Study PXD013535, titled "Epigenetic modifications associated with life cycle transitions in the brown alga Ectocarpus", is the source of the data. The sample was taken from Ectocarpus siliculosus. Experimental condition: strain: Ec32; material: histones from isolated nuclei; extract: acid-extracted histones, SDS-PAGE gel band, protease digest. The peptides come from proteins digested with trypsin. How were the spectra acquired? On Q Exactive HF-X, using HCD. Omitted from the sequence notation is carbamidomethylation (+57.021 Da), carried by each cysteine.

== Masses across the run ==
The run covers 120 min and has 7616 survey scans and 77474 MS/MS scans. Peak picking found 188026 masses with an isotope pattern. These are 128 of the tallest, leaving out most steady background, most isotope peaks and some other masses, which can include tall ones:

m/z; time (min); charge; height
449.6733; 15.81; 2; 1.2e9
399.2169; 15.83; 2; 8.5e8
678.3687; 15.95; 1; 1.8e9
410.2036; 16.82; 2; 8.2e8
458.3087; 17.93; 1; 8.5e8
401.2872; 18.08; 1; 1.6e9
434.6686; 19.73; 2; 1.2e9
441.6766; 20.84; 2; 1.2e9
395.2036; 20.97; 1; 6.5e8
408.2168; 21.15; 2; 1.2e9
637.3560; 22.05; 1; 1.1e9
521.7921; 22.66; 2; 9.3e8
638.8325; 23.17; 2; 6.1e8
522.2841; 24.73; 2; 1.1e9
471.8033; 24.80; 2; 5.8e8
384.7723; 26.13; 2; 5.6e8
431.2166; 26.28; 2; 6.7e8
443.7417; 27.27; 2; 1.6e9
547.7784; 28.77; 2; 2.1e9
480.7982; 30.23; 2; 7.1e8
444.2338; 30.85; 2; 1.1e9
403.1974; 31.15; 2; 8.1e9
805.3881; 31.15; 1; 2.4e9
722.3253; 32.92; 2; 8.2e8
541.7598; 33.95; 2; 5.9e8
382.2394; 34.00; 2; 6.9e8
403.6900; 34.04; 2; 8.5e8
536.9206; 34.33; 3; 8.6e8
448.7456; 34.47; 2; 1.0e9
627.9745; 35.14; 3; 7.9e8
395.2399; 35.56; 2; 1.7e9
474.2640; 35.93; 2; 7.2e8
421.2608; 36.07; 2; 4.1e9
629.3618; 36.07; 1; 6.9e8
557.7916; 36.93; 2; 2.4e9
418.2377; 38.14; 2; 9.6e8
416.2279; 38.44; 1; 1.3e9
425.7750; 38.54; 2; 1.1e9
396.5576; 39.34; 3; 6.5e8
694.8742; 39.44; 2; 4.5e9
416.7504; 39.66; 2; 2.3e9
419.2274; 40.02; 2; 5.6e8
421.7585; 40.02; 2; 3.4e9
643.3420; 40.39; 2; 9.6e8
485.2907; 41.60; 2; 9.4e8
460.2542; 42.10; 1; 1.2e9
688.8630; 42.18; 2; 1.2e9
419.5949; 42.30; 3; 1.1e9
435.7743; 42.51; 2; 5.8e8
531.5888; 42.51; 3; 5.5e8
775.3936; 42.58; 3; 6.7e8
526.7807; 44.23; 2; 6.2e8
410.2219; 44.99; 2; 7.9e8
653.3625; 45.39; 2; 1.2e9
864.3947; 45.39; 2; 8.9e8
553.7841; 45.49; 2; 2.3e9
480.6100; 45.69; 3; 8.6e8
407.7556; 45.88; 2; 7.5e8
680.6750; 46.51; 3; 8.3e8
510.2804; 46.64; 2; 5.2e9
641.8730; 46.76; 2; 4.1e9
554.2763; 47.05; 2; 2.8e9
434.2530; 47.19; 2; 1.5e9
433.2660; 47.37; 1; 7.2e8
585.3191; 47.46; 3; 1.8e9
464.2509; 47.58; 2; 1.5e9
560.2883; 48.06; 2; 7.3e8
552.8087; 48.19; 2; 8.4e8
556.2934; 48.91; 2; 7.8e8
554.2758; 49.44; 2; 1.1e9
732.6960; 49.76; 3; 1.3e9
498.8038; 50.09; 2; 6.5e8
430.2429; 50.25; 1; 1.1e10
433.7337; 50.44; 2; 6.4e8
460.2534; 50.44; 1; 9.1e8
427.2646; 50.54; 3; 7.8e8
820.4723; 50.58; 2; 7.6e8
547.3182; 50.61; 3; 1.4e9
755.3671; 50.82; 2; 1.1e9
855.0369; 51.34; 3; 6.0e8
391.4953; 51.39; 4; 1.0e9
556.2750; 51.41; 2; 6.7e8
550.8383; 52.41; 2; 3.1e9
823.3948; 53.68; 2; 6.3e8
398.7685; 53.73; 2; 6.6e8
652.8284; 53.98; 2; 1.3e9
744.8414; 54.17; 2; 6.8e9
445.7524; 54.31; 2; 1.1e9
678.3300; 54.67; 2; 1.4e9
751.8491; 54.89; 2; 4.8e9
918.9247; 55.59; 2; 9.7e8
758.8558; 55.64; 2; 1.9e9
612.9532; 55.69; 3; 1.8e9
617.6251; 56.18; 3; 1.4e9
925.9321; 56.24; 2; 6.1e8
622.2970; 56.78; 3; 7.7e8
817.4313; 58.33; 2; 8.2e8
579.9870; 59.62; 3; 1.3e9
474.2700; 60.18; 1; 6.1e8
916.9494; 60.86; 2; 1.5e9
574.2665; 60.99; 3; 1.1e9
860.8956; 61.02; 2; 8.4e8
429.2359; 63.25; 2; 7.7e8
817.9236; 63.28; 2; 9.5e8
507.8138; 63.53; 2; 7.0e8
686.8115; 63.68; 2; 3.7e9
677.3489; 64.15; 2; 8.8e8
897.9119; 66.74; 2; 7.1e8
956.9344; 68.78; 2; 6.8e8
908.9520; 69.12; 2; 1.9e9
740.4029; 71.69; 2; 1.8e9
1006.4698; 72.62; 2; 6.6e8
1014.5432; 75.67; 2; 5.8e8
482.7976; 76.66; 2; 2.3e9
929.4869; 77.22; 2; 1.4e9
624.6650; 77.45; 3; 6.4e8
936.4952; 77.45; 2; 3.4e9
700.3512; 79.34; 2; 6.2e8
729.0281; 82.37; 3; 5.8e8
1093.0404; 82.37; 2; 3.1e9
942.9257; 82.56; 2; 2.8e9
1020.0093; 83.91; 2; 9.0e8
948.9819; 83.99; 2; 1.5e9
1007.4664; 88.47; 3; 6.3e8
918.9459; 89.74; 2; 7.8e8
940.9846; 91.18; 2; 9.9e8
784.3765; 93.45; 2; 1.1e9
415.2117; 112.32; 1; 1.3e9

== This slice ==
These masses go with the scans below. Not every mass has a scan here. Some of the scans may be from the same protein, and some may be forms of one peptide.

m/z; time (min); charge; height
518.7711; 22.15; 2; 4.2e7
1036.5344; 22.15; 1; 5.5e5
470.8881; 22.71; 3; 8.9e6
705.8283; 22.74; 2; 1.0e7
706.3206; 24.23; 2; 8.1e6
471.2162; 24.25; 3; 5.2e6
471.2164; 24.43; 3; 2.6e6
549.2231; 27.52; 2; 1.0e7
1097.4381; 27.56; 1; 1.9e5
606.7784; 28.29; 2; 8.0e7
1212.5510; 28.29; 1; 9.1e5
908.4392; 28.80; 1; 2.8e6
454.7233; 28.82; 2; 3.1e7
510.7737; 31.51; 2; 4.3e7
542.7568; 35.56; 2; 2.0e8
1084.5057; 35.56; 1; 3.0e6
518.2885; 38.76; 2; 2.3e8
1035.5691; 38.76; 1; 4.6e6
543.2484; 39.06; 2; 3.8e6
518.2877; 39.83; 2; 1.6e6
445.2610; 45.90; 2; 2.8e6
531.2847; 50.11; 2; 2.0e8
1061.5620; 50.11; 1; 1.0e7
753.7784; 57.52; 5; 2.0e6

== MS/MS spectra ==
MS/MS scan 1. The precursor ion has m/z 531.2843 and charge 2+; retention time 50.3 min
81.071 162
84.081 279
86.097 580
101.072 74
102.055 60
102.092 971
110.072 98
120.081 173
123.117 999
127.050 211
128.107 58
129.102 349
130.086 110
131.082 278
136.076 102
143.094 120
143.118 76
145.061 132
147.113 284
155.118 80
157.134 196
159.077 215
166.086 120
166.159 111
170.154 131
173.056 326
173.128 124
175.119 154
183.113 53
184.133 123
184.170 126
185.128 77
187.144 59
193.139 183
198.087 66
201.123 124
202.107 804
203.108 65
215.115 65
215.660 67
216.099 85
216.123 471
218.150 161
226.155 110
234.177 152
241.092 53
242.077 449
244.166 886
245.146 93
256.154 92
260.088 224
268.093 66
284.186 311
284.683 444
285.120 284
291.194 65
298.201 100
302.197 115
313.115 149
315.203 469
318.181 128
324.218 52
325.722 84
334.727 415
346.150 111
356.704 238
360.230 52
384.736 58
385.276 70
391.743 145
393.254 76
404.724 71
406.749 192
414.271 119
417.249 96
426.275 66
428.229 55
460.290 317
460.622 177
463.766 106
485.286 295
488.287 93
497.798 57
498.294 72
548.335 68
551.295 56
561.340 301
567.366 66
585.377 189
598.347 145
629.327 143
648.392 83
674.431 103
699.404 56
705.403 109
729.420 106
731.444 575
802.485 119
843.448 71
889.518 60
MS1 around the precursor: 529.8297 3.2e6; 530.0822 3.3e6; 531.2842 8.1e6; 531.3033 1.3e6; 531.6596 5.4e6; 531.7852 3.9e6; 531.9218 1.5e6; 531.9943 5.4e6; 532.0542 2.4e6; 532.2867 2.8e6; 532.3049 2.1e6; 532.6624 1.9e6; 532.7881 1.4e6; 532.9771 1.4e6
Top candidate: GDSAGLFVAPK [0.99]
Ions assigned: 84.081 is Imm-K-NH3, 86.097 is Imm-L/I, 120.081 is Imm-F, 129.102 is y1-H2O, 130.086 is y1-NH3, 145.061 is a2, 147.113 is y1, 173.056 is b2, 198.087 is internal SAG-H2O, 216.099 is internal SAG, 226.155 is y2-H2O, 242.077 is b3-H2O, 244.166 is y2, 260.088 is b3, 313.115 is b4-H2O, 315.203 is y3, 318.181 is internal GLF, 360.230 is internal LFV, 414.271 is y4, 417.249 is internal GLFV, 561.340 is y5, 731.444 is y7, 802.485 is y8, 889.518 is y9

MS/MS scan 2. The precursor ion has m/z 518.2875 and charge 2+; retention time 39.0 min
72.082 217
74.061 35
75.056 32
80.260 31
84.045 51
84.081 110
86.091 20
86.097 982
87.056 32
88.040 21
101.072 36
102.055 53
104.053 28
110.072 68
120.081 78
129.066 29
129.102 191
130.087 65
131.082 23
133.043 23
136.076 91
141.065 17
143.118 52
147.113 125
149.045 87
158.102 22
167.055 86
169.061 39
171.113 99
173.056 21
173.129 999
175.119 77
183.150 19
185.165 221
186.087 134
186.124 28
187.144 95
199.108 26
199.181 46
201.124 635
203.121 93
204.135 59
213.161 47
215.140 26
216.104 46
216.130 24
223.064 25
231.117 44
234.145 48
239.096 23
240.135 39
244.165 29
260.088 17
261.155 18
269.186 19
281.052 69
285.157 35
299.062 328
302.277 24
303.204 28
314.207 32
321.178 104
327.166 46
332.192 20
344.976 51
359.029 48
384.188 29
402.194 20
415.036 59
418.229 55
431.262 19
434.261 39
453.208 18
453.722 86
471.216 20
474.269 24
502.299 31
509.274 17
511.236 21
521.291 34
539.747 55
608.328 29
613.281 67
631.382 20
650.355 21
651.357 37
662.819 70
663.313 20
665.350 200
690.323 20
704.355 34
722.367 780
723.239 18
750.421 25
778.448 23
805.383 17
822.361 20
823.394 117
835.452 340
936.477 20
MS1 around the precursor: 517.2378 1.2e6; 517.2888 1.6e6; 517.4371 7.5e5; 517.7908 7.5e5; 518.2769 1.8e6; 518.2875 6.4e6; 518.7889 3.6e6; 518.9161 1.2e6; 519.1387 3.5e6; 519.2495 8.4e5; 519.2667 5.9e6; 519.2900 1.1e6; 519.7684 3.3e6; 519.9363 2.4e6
Top candidate: SLIGGSSLSSK [0.99]
Ions assigned: 84.081 is Imm-K-NH3, 86.097 is Imm-L/I, 129.102 is y1-H2O, 130.087 is y1-NH3, 143.118 is internal IG-CO, 147.113 is y1, 171.113 is internal IG, 173.129 is a2, 201.124 is b2, 234.145 is y2, 314.207 is b3, 321.178 is y3, 418.229 is y9²⁺, 434.261 is y4, 521.291 is y5, 608.328 is y6, 665.350 is y7, 704.355 is y8-H2O, 722.367 is y8, 835.452 is y9

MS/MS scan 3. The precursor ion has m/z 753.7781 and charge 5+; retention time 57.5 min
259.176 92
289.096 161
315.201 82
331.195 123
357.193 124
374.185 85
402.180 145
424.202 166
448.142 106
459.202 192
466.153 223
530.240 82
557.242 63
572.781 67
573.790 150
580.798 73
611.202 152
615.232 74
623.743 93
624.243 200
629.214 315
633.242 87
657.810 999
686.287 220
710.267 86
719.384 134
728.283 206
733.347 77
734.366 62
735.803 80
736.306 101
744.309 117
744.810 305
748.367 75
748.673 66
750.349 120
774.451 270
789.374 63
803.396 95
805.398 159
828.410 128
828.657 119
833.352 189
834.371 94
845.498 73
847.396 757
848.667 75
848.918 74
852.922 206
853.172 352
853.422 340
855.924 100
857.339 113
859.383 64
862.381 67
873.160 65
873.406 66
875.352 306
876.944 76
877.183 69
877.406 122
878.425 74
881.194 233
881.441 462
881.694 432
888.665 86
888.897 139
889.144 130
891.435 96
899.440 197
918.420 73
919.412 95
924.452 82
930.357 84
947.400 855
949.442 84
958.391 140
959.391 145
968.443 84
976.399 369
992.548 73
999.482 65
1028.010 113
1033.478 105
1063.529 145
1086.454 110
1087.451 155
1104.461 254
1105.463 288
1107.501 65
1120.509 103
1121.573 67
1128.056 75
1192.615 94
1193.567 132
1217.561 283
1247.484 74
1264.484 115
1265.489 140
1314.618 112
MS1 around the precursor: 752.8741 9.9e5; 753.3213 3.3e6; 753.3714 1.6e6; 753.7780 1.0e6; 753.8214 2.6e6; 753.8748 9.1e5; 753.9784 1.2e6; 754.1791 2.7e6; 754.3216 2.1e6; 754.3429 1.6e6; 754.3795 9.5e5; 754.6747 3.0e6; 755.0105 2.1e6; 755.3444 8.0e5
Top candidate: GWIVQRPNTDTNKEAGTVSTGDYGRGDSAGLFVAPK [0.90]
Ions assigned: 315.201 is y3, 357.193 is b3, 719.384 is y14²⁺, 805.398 is y16²⁺, 847.396 is y17-NH3²⁺, 855.924 is b15²⁺, 899.440 is y18²⁺, 999.482 is y20²⁺, 1028.010 is b19²⁺, 1063.529 is y22²⁺, 1128.056 is y23²⁺

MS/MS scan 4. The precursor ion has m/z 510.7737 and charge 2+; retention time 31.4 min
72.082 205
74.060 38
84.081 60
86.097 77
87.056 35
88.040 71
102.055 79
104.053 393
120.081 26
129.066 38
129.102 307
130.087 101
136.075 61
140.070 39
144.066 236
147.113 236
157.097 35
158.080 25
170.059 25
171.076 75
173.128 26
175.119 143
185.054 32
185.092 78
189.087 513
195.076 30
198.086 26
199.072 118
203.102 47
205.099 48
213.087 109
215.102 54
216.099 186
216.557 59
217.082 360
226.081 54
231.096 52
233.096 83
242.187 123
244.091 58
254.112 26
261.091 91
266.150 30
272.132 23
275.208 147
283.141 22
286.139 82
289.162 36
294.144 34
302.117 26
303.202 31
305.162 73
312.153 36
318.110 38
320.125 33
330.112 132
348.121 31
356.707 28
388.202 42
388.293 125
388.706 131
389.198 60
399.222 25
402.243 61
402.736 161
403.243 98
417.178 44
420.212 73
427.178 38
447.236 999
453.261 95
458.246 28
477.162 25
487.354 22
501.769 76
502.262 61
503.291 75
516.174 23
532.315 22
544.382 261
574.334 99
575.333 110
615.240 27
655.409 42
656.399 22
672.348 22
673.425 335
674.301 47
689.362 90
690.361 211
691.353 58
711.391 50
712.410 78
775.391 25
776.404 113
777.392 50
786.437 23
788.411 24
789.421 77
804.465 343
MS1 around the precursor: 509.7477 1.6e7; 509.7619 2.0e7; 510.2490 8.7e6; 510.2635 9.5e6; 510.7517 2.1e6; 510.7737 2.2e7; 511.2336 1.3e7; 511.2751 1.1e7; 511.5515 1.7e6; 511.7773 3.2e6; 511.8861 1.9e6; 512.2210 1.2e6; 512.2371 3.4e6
Top candidate: DTMEGVLKK [0.99]
Ions assigned: 72.082 is Imm-V, 74.060 is Imm-T, 84.081 is Imm-K-NH3, 86.097 is Imm-L/I, 88.040 is a1, 102.055 is Imm-E, 104.053 is Imm-M, 129.102 is y1-H2O, 130.087 is y1-NH3, 147.113 is y1, 157.097 is internal GV, 189.087 is a2, 199.072 is b2-H2O, 205.099 is internal TM-CO, 217.082 is b2, 233.096 is internal TM, 242.187 is internal LK, 261.091 is internal ME, 275.208 is y2, 286.139 is internal EGV, 318.110 is internal MEG, 320.125 is a3, 330.112 is b3-H2O, 348.121 is b3, 388.293 is y3, 399.222 is internal EGVL, 402.736 is y7²⁺, 417.178 is internal MEGV, 453.261 is y8²⁺, 477.162 is b4, 501.769 is prec-H2O²⁺, 502.262 is prec-NH3²⁺, 516.174 is b5-H2O, 544.382 is y5, 615.240 is b6-H2O, 655.409 is y6-H2O, 656.399 is y6-NH3, 673.425 is y6, 804.465 is y7

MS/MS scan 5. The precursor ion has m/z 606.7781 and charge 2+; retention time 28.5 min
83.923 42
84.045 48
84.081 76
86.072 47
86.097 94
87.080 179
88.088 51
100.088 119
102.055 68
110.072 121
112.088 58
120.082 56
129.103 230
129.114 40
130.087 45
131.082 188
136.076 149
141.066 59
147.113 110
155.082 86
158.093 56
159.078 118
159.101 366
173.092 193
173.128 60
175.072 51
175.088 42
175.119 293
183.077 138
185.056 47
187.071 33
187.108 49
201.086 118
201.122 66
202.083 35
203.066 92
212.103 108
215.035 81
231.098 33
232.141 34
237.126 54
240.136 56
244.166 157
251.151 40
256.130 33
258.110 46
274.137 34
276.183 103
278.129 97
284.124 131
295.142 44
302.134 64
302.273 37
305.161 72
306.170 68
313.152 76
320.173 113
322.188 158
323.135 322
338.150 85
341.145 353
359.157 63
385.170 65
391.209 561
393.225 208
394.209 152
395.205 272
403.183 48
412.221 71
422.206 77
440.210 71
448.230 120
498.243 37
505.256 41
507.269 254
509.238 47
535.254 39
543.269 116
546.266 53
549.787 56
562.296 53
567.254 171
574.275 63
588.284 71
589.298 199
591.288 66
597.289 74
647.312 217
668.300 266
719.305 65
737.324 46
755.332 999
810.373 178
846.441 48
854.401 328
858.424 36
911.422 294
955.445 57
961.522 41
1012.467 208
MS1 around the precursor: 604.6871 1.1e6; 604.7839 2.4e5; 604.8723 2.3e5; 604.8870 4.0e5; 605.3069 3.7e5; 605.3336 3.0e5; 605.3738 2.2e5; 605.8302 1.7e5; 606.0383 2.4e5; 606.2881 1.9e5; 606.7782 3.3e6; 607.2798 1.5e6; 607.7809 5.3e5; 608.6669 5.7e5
Top candidate: EAGTVSTGDYGR [0.99]
Ions assigned: 84.045 is Imm-E-H2O, 102.055 is a1, 112.088 is Imm-R-NH3, 129.114 is Imm-R, 136.076 is Imm-Y, 158.093 is y1-NH3, 173.092 is a2, 175.119 is y1, 183.077 is b2-H2O, 201.086 is b2, 232.141 is y2, 258.110 is b3, 341.145 is b4-H2O, 359.157 is b4, 395.205 is y3, 440.210 is b5-H2O, 567.254 is y5, 668.300 is y6, 737.324 is y7-H2O, 755.332 is y7, 854.401 is y8, 955.445 is y9, 1012.467 is y10

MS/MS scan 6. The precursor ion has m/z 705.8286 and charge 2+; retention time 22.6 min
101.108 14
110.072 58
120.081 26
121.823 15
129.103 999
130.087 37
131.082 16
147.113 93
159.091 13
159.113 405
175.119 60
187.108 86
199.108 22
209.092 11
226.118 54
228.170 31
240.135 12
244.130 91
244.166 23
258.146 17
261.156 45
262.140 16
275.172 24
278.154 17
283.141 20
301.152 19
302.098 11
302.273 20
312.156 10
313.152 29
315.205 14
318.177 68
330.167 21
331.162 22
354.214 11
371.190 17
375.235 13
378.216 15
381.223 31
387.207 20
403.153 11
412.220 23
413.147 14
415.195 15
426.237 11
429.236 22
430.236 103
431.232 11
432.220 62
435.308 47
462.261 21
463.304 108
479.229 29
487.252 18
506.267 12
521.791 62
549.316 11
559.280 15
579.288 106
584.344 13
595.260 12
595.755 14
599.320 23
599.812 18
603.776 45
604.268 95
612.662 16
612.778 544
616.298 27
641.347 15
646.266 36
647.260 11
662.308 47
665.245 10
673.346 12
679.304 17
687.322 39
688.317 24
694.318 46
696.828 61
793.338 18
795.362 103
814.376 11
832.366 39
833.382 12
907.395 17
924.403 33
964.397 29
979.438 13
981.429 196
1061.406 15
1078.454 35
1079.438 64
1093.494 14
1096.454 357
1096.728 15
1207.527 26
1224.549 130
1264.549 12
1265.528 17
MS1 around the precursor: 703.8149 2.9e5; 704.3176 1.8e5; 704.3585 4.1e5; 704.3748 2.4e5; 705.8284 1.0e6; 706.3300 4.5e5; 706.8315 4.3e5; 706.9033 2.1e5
Top candidate: SVKDGETDFNGNK [0.99]
Ions assigned: 101.108 is Imm-K, 120.081 is Imm-F, 129.103 is y1-H2O, 130.087 is y1-NH3, 147.113 is y1, 159.113 is a2, 187.108 is b2, 228.170 is internal VK, 244.130 is y2-NH3, 261.156 is y2, 301.152 is y3-NH3, 302.098 is internal DGE, 315.205 is b3, 318.177 is y3, 412.220 is b4-H2O, 415.195 is y4-NH3, 432.220 is y4, 487.252 is b5, 579.288 is y5, 603.776 is y11-H2O²⁺, 604.268 is y11-NH3²⁺, 612.778 is y11²⁺, 616.298 is b6, 662.308 is y12²⁺, 694.318 is y6, 696.828 is prec-H2O²⁺, 795.362 is y7, 832.366 is b8, 924.403 is y8, 964.397 is y9-NH3, 979.438 is b9, 981.429 is y9, 1078.454 is y10-H2O, 1079.438 is y10-NH3, 1093.494 is b10, 1096.454 is y10, 1207.527 is y11-NH3, 1224.549 is y11, 1264.549 is b12

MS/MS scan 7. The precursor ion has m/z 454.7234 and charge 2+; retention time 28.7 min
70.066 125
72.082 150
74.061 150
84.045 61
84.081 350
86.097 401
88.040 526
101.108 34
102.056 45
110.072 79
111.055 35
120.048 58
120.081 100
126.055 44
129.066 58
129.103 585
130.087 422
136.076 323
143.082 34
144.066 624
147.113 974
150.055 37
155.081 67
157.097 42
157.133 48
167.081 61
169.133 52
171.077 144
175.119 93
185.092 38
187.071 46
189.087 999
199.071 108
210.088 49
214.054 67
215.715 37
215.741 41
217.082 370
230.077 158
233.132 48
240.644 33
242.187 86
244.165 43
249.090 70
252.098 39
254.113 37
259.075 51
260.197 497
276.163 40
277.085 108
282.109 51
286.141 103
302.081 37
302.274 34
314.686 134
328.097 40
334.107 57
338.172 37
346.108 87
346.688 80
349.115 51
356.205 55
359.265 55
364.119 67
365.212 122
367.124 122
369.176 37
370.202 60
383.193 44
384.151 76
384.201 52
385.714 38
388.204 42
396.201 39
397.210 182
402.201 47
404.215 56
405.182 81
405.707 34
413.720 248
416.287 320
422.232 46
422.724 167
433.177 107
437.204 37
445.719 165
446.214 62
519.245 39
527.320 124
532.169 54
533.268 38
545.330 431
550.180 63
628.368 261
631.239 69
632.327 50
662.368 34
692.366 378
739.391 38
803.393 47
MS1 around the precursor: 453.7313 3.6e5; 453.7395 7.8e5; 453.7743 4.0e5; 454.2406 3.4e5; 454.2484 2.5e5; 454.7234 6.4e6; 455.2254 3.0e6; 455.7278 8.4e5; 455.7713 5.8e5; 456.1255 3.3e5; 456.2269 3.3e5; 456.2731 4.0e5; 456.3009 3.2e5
Relative to scan 4, this peptide measures about 112.10 Da lighter. Recurring here: that scan's b2 and y1. Moved by the same mass, divided by the ion's charge: scan 4's y7 to 692.366 (y6 here), y7²⁺ to 346.688 (y6²⁺ here), y8²⁺ to 397.210 (y7²⁺ here).
Top candidate: DTM[Oxidation]EGVLK [0.99]
Ions assigned: 72.082 is Imm-V, 74.061 is Imm-T, 84.045 is Imm-E-H2O, 84.081 is Imm-K-NH3, 86.097 is Imm-L/I, 88.040 is a1, 101.108 is Imm-K, 102.056 is Imm-E, 129.103 is y1-H2O, 130.087 is y1-NH3, 147.113 is y1, 157.097 is internal GV, 187.071 is internal EG, 189.087 is a2, 199.071 is b2-H2O, 217.082 is b2, 242.187 is y2-H2O, 249.090 is internal TM[Oxidation], 259.075 is internal M[Oxidation]E-H2O, 260.197 is y2, 277.085 is internal M[Oxidation]E, 286.141 is internal EGV, 314.686 is y6-CH4SO²⁺, 334.107 is internal M[Oxidation]EG, 338.172 is y6-NH3²⁺, 346.108 is b3-H2O, 346.688 is y6²⁺, 359.265 is y3, 364.119 is b3, 365.212 is y7-CH4SO²⁺, 388.204 is y7-H2O²⁺, 397.210 is y7²⁺, 416.287 is y4, 422.724 is prec-CH4SO²⁺, 433.177 is internal M[Oxidation]EGV, 445.719 is prec-H2O²⁺, 446.214 is prec-NH3²⁺, 527.320 is y5-H2O, 532.169 is b5-H2O, 545.330 is y5, 550.180 is b5, 628.368 is y6-CH4SO, 631.239 is b6-H2O, 692.366 is y6

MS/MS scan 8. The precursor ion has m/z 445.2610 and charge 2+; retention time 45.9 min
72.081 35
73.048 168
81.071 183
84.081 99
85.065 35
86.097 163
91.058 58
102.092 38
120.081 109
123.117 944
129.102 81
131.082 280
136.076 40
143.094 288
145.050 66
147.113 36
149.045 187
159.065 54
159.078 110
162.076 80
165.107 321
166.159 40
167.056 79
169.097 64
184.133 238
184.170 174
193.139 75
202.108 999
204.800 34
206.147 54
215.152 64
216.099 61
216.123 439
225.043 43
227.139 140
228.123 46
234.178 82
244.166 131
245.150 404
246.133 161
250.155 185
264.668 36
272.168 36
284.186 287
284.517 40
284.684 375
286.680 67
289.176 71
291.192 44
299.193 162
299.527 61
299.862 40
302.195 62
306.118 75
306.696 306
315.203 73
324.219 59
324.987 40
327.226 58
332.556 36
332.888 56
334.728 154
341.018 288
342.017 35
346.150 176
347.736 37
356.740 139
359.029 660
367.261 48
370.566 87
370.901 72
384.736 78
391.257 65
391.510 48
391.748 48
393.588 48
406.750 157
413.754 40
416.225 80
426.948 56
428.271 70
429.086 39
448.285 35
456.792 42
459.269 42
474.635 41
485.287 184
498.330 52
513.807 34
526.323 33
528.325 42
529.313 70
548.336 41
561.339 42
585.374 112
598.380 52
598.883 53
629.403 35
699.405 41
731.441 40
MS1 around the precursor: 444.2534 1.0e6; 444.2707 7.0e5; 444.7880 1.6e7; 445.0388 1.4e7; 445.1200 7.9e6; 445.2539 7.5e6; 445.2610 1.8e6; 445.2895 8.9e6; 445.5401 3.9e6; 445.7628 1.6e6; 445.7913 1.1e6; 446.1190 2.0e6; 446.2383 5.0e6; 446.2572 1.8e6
Relative to scan 1, the neutral mass is about 172.05 Da lighter. Shared peaks include scan 1's y1, y2, y3, y5 and y7.
Top candidate: SAGLFVAPK [0.60]
Ions assigned: 72.081 is Imm-V, 84.081 is Imm-K-NH3, 86.097 is Imm-L/I, 120.081 is Imm-F, 129.102 is y1-H2O, 131.082 is a2, 147.113 is y1, 159.078 is b2, 216.099 is b3, 227.139 is y2-NH3, 244.166 is y2, 315.203 is y3, 561.339 is y5, 731.441 is y7

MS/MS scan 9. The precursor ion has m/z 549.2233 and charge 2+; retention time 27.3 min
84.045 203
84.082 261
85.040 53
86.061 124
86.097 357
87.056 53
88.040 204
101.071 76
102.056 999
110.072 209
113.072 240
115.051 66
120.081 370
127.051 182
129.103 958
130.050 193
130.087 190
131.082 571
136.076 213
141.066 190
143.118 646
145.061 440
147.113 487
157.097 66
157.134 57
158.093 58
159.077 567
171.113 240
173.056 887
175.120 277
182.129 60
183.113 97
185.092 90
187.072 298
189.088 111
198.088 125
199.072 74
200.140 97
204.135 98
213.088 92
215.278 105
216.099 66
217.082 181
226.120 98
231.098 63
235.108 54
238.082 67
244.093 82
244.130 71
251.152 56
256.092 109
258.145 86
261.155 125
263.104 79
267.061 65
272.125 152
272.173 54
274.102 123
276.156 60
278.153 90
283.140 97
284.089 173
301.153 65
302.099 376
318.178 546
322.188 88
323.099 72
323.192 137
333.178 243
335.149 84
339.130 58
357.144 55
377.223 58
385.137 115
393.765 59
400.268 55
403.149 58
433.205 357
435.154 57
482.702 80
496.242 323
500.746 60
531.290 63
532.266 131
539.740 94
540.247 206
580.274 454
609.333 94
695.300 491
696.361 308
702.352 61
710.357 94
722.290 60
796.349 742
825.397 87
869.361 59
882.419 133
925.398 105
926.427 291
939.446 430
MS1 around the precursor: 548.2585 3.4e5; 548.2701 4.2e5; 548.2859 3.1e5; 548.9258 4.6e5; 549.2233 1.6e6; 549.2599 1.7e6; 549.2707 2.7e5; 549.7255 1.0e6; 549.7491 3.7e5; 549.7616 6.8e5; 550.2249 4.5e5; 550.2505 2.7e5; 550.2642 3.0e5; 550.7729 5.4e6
Against scan 6, the neutral mass is about 313.21 Da lighter. The peaks in common include scan 6's y1, y2 and y3.
Top candidate: DGETDFN[Deamidated]GNK [0.99]
Ions assigned: 84.045 is Imm-E-H2O, 84.082 is Imm-K-NH3, 87.056 is Imm-N, 88.040 is a1, 102.056 is Imm-E, 120.081 is Imm-F, 129.103 is y1-H2O, 130.087 is y1-NH3, 145.061 is a2, 147.113 is y1, 173.056 is b2, 244.130 is y2-NH3, 261.155 is y2, 274.102 is a3, 284.089 is b3-H2O, 301.153 is y3-NH3, 302.099 is b3, 318.178 is y3, 385.137 is b4-H2O, 403.149 is b4, 433.205 is y4, 435.154 is internal DFN[Deamidated]G, 482.702 is y9-H2O²⁺, 580.274 is y5, 695.300 is y6, 796.349 is y7, 925.398 is y8

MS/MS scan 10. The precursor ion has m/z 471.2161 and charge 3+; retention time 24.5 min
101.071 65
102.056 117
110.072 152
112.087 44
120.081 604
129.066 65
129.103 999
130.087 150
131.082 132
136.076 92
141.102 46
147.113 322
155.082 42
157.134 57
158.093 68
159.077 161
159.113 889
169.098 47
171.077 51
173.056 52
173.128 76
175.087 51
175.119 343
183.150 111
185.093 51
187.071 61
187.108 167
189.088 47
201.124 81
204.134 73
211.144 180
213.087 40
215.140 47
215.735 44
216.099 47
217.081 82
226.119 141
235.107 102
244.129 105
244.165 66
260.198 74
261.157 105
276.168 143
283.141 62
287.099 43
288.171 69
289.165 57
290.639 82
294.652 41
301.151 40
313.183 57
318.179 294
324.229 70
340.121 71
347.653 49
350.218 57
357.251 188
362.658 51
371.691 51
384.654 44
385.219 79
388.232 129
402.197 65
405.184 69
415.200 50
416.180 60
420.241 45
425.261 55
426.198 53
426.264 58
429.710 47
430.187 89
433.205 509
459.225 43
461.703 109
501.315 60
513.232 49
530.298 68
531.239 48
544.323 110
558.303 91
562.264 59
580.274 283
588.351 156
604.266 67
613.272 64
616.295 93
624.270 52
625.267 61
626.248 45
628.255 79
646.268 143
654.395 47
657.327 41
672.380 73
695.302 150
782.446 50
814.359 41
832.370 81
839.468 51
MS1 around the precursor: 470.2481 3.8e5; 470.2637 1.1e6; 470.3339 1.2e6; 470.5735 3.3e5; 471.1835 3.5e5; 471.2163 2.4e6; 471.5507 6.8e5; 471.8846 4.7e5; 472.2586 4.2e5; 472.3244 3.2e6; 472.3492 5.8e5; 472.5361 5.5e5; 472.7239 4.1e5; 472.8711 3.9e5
Relative to scan 6, the neutral mass is about 0.98 Da heavier. Shared peaks include that scan's b2, b6, b8, y1, y2 and y3. Moved by the same mass, divided by the ion's charge: scan 6's y4 to 433.205, y5 to 580.274, y6 to 695.302, y11²⁺ to 613.272.
Top candidate: SVKDGETDFN[Deamidated]GNK [0.99]
Ions assigned: 102.056 is Imm-E, 120.081 is Imm-F, 129.103 is y1-H2O, 130.087 is y1-NH3, 131.082 is y2²⁺, 147.113 is y1, 159.113 is a2, 169.098 is b2-H2O, 187.108 is b2, 244.129 is b5²⁺, 261.157 is y2, 287.099 is internal N[Deamidated]GN, 290.639 is y5²⁺, 301.151 is y3-NH3, 318.179 is y3, 416.180 is y4-NH3, 433.205 is y4, 580.274 is y5, 604.266 is y11-H2O²⁺, 613.272 is y11²⁺, 616.295 is b6, 624.270 is b12-H2O²⁺, 695.302 is y6, 814.359 is b8-H2O, 832.370 is b8

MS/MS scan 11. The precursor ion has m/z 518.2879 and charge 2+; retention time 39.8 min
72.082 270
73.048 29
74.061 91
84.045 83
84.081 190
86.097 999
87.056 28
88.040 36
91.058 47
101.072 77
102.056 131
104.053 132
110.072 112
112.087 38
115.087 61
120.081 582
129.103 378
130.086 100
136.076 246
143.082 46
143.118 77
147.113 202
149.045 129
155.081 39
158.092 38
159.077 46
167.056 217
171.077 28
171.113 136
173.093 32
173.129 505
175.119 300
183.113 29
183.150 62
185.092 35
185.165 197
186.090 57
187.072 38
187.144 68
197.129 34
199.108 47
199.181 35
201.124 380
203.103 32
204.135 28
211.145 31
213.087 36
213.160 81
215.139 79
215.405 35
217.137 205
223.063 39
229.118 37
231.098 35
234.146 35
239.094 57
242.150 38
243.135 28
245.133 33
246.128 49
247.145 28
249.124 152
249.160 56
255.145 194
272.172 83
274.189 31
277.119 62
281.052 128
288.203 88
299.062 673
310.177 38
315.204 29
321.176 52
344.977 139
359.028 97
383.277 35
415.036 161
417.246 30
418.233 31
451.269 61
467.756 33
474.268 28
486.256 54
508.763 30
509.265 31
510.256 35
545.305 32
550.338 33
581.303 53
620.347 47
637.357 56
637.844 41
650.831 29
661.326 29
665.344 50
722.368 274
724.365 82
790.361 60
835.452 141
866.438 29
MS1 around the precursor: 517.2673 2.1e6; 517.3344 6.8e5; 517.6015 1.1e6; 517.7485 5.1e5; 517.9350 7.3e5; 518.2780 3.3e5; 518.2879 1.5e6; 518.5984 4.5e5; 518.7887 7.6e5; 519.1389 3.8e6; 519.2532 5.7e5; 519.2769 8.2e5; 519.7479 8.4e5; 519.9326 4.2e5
Same precursor as scan 2. Recurring here: scan 2's b2, y1, y2, y3, y7, y8, y9 and y9²⁺.
Top candidate: SLIGGSSLSSK [0.99]
Ions assigned: 84.081 is Imm-K-NH3, 86.097 is Imm-L/I, 129.103 is y1-H2O, 130.086 is y1-NH3, 147.113 is y1, 173.129 is a2, 183.113 is b2-H2O, 201.124 is b2, 234.146 is y2, 321.176 is y3, 418.233 is y9²⁺, 665.344 is y7, 722.368 is y8, 835.452 is y9

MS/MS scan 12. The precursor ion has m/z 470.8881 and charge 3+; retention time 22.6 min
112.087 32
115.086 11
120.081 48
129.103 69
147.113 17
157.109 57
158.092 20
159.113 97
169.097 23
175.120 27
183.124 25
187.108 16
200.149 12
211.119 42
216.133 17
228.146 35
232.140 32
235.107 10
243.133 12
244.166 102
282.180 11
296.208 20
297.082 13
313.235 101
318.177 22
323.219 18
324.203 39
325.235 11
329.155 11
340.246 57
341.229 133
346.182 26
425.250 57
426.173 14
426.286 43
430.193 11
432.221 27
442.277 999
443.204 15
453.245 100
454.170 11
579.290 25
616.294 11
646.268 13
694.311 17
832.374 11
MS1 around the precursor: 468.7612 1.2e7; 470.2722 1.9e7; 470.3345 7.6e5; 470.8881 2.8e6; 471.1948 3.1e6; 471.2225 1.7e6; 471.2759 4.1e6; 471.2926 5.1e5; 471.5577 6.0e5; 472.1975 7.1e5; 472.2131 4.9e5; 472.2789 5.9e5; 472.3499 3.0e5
The same neutral mass as scan 6, in a different charge state and at about the same time. Recurring here: that scan's b2, b6, b8, y1, y3, y4, y5 and y6.
Top candidate: SVKDGETDFNGNK [0.90]
Ions assigned: 120.081 is Imm-F, 129.103 is y1-H2O, 147.113 is y1, 159.113 is a2, 169.097 is b2-H2O, 187.108 is b2, 318.177 is y3, 432.221 is y4, 579.290 is y5, 616.294 is b6, 694.311 is y6, 832.374 is b8

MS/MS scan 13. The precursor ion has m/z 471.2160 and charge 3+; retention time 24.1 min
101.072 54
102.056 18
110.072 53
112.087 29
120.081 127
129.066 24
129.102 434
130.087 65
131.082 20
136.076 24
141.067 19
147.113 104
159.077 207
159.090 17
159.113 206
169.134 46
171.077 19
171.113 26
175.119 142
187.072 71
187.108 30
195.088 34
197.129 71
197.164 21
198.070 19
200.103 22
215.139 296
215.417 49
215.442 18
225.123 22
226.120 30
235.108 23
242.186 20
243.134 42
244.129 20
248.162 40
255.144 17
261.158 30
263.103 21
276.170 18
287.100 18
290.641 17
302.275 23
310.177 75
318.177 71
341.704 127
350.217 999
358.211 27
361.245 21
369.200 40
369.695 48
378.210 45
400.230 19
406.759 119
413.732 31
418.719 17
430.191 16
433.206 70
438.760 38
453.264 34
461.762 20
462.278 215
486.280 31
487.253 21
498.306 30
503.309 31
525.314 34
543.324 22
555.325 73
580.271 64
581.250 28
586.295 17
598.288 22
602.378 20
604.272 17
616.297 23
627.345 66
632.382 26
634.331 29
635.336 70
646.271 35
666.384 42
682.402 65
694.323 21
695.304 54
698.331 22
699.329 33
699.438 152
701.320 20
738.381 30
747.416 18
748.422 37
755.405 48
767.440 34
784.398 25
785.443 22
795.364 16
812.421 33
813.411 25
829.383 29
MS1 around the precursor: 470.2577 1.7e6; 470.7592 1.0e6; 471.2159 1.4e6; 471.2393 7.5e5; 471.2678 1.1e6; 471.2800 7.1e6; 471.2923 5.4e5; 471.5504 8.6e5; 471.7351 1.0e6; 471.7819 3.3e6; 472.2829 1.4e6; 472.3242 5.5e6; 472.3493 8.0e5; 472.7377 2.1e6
The same precursor as scan 10 and at about the same time. Recurring here: scan 10's y1, y2, y2²⁺, y3, y4, y5, y5²⁺ and y6.
Top candidate: SVKDGETDFN[Deamidated]GNK [0.98]
Ions assigned: 102.056 is Imm-E, 120.081 is Imm-F, 129.102 is y1-H2O, 130.087 is y1-NH3, 131.082 is y2²⁺, 147.113 is y1, 159.113 is a2, 187.108 is b2, 244.129 is b5²⁺, 261.158 is y2, 290.641 is y5²⁺, 318.177 is y3, 433.206 is y4, 487.253 is b5, 580.271 is y5, 598.288 is b6-H2O, 604.272 is y11-H2O²⁺, 616.297 is b6, 695.304 is y6, 699.329 is b7-H2O

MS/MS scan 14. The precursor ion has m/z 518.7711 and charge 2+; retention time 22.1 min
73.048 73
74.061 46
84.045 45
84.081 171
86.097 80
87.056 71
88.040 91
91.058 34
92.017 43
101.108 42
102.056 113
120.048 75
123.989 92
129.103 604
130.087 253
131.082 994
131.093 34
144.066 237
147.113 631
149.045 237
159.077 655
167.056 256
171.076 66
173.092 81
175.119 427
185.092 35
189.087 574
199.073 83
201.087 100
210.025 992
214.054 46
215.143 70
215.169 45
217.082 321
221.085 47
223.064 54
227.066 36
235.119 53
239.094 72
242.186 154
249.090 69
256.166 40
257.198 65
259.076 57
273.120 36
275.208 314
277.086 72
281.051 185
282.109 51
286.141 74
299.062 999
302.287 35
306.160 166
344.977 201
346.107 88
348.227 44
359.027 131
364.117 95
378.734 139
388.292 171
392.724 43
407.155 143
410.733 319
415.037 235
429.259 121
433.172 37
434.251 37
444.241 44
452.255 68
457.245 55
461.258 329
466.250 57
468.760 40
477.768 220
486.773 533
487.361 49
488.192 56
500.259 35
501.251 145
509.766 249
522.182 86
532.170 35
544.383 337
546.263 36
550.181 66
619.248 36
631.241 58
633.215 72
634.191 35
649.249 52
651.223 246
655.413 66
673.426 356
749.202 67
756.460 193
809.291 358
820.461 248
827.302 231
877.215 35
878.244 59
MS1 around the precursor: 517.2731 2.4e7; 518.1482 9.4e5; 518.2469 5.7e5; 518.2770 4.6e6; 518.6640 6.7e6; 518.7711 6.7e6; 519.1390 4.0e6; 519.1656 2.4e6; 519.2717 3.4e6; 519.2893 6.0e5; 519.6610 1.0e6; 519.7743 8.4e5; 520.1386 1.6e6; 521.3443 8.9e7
Against scan 4, this peptide measures about 15.99 Da heavier. The peaks in common include that scan's b2, y1, y2, y3, y5 and y6. Shifted by that mass, divided by the ion's charge: scan 4's b3 to 364.117, y7 to 820.461, y7²⁺ to 410.733, y8²⁺ to 461.258.
Top candidate: DTM[Oxidation]EGVLKK [0.99]
Ions assigned: 74.061 is Imm-T, 84.045 is Imm-E-H2O, 84.081 is Imm-K-NH3, 86.097 is Imm-L/I, 88.040 is a1, 101.108 is Imm-K, 102.056 is Imm-E, 129.103 is y1-H2O, 130.087 is y1-NH3, 147.113 is y1, 189.087 is a2, 199.073 is b2-H2O, 217.082 is b2, 257.198 is y2-H2O, 275.208 is y2, 286.141 is internal EGV, 346.107 is b3-H2O, 364.117 is b3, 378.734 is y7-CH4SO²⁺, 388.292 is y3, 410.733 is y7²⁺, 429.259 is y8-CH4SO²⁺, 433.172 is internal M[Oxidation]EGV, 452.255 is y8-H2O²⁺, 461.258 is y8²⁺, 486.773 is prec-CH4SO²⁺, 487.361 is y4, 509.766 is prec-H2O²⁺, 532.170 is b5-H2O, 544.383 is y5, 550.181 is b5, 631.241 is b6-H2O, 649.249 is b6, 655.413 is y6-H2O, 673.426 is y6, 756.460 is y7-CH4SO, 820.461 is y7

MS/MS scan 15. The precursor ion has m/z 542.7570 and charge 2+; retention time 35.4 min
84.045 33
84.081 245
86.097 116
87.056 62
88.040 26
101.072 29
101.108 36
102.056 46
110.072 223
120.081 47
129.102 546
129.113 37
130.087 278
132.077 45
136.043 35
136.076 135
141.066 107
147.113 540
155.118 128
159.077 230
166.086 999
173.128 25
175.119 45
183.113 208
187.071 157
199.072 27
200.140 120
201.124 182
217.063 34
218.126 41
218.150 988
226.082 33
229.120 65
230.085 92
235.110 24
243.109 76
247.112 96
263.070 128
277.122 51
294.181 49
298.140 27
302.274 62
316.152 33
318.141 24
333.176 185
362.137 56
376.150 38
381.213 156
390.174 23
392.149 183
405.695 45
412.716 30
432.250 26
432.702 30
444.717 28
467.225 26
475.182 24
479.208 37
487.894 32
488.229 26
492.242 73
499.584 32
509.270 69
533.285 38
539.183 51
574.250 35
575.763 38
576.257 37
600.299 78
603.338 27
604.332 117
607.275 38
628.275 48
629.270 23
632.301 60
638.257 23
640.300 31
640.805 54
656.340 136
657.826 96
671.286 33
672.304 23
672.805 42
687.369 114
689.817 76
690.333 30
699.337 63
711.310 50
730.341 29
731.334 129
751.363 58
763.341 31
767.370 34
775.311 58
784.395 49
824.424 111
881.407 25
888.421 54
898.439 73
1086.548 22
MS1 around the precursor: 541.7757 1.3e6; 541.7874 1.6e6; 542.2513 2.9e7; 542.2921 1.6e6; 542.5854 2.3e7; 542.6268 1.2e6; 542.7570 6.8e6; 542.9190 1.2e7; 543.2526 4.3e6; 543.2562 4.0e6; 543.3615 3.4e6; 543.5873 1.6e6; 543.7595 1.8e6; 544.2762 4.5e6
Top candidate: GENQFQSFK [0.99]
Ions assigned: 84.045 is Imm-E-H2O, 84.081 is Imm-K-NH3, 87.056 is Imm-N, 101.072 is Imm-Q, 101.108 is Imm-K, 102.056 is Imm-E, 120.081 is Imm-F, 129.102 is y1-H2O, 130.087 is y1-NH3, 147.113 is y1, 159.077 is a2, 187.071 is b2, 294.181 is y2, 381.213 is y3, 492.242 is y4-NH3, 509.270 is y4, 656.340 is y5, 767.370 is y6-NH3, 784.395 is y6, 881.407 is y7-NH3, 898.439 is y7

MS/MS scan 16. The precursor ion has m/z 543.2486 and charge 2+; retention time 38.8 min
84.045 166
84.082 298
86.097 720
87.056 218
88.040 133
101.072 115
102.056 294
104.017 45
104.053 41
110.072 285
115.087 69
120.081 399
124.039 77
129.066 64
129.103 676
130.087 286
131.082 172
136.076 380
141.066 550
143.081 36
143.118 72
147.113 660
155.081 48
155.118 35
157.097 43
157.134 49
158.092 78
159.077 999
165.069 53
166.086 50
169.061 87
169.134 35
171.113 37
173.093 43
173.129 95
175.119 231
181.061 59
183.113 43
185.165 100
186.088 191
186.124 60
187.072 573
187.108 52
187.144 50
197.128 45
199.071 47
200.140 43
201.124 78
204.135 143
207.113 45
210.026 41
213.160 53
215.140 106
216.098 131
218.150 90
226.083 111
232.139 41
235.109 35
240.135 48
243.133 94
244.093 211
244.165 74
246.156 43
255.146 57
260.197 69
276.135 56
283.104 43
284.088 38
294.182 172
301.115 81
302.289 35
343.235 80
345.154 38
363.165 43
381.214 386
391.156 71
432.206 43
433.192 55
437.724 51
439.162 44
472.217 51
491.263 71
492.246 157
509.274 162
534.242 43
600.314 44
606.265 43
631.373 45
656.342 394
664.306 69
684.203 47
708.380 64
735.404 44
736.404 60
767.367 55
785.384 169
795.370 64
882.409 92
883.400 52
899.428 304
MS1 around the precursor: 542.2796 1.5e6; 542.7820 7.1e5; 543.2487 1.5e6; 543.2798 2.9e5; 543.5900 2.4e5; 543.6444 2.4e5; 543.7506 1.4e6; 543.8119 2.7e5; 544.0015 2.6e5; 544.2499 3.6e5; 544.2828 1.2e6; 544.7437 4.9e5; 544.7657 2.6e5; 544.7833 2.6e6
Compared with scan 15, the neutral mass is about 0.98 Da heavier. The peaks in common include that scan's b2, y1, y2, y3, y4 and y5. Moved by the same mass: that scan's y6 to 785.384, y7 to 899.428.
Top candidate: GENQ[Deamidated]FQSFK [0.99]
Ions assigned: 84.045 is Imm-E-H2O, 84.082 is Imm-K-NH3, 87.056 is Imm-N, 101.072 is Imm-Q, 102.056 is Imm-E, 120.081 is Imm-F, 129.103 is y1-H2O, 130.087 is y1-NH3, 147.113 is y1, 159.077 is a2, 169.061 is b2-H2O, 187.072 is b2, 283.104 is b3-H2O, 284.088 is b3-NH3, 294.182 is y2, 301.115 is b3, 345.154 is internal FQS-H2O, 363.165 is internal FQS, 381.214 is y3, 491.263 is y4-H2O, 492.246 is y4-NH3, 509.274 is y4, 534.242 is prec-H2O²⁺, 656.342 is y5, 767.367 is y6-H2O, 785.384 is y6, 882.409 is y7-NH3, 899.428 is y7

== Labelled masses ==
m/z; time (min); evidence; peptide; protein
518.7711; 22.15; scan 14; DTM[Oxidation]EGVLKK; PsbP C-terminal domain-containing protein (D8LLI1)
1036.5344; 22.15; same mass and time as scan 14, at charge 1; DTM[Oxidation]EGVLKK; PsbP C-terminal domain-containing protein (D8LLI1)
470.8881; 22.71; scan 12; SVKDGETDFNGNK; PsbP C-terminal domain-containing protein (D8LLI1)
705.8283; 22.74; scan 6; SVKDGETDFNGNK; PsbP C-terminal domain-containing protein (D8LLI1)
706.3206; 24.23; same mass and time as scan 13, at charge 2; SVKDGETDFN[Deamidated]GNK; PsbP C-terminal domain-containing protein (D8LLI1)
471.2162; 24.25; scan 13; SVKDGETDFN[Deamidated]GNK; PsbP C-terminal domain-containing protein (D8LLI1)
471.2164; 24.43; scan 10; SVKDGETDFN[Deamidated]GNK; PsbP C-terminal domain-containing protein (D8LLI1)
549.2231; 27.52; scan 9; DGETDFN[Deamidated]GNK; PsbP C-terminal domain-containing protein (D8LLI1)
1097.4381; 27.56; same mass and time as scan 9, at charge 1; DGETDFN[Deamidated]GNK; PsbP C-terminal domain-containing protein (D8LLI1)
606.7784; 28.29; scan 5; EAGTVSTGDYGR; PsbP C-terminal domain-containing protein (D8LLI1)
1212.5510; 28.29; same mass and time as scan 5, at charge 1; EAGTVSTGDYGR; PsbP C-terminal domain-containing protein (D8LLI1)
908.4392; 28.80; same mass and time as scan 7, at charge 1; DTM[Oxidation]EGVLK; PsbP C-terminal domain-containing protein (D8LLI1)
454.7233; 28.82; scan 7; DTM[Oxidation]EGVLK; PsbP C-terminal domain-containing protein (D8LLI1)
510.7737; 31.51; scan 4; DTMEGVLKK; PsbP C-terminal domain-containing protein (D8LLI1)
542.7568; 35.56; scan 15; GENQFQSFK; PsbP C-terminal domain-containing protein (D8LLI1)
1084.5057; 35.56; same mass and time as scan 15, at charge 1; GENQFQSFK; PsbP C-terminal domain-containing protein (D8LLI1)
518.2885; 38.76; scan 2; SLIGGSSLSSK; PsbP C-terminal domain-containing protein (D8LLI1)
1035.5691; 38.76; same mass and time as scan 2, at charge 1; SLIGGSSLSSK; PsbP C-terminal domain-containing protein (D8LLI1)
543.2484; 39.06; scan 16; GENQ[Deamidated]FQSFK; PsbP C-terminal domain-containing protein (D8LLI1)
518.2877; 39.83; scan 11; SLIGGSSLSSK; PsbP C-terminal domain-containing protein (D8LLI1)
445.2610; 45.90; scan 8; SAGLFVAPK (uncertain); PsbP C-terminal domain-containing protein (D8LLI1), if the peptide is right
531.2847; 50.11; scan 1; GDSAGLFVAPK; PsbP C-terminal domain-containing protein (D8LLI1)
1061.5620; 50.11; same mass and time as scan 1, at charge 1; GDSAGLFVAPK; PsbP C-terminal domain-containing protein (D8LLI1)
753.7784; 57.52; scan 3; GWIVQRPNTDTNKEAGTVSTGDYGRGDSAGLFVAPK; PsbP C-terminal domain-containing protein (D8LLI1)

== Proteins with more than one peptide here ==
- Scans 1, 2, 3, 4, 5, 6, 7, 9, 10, 11, 12, 13, 14, 15 and 16: 9 peptides of PsbP C-terminal domain-containing protein (Esi_0368_0002, D8LLI1). These scans cover residues 147-202, 208-216 and 219-231 of its 298 residues. Scan 8 may belong here too.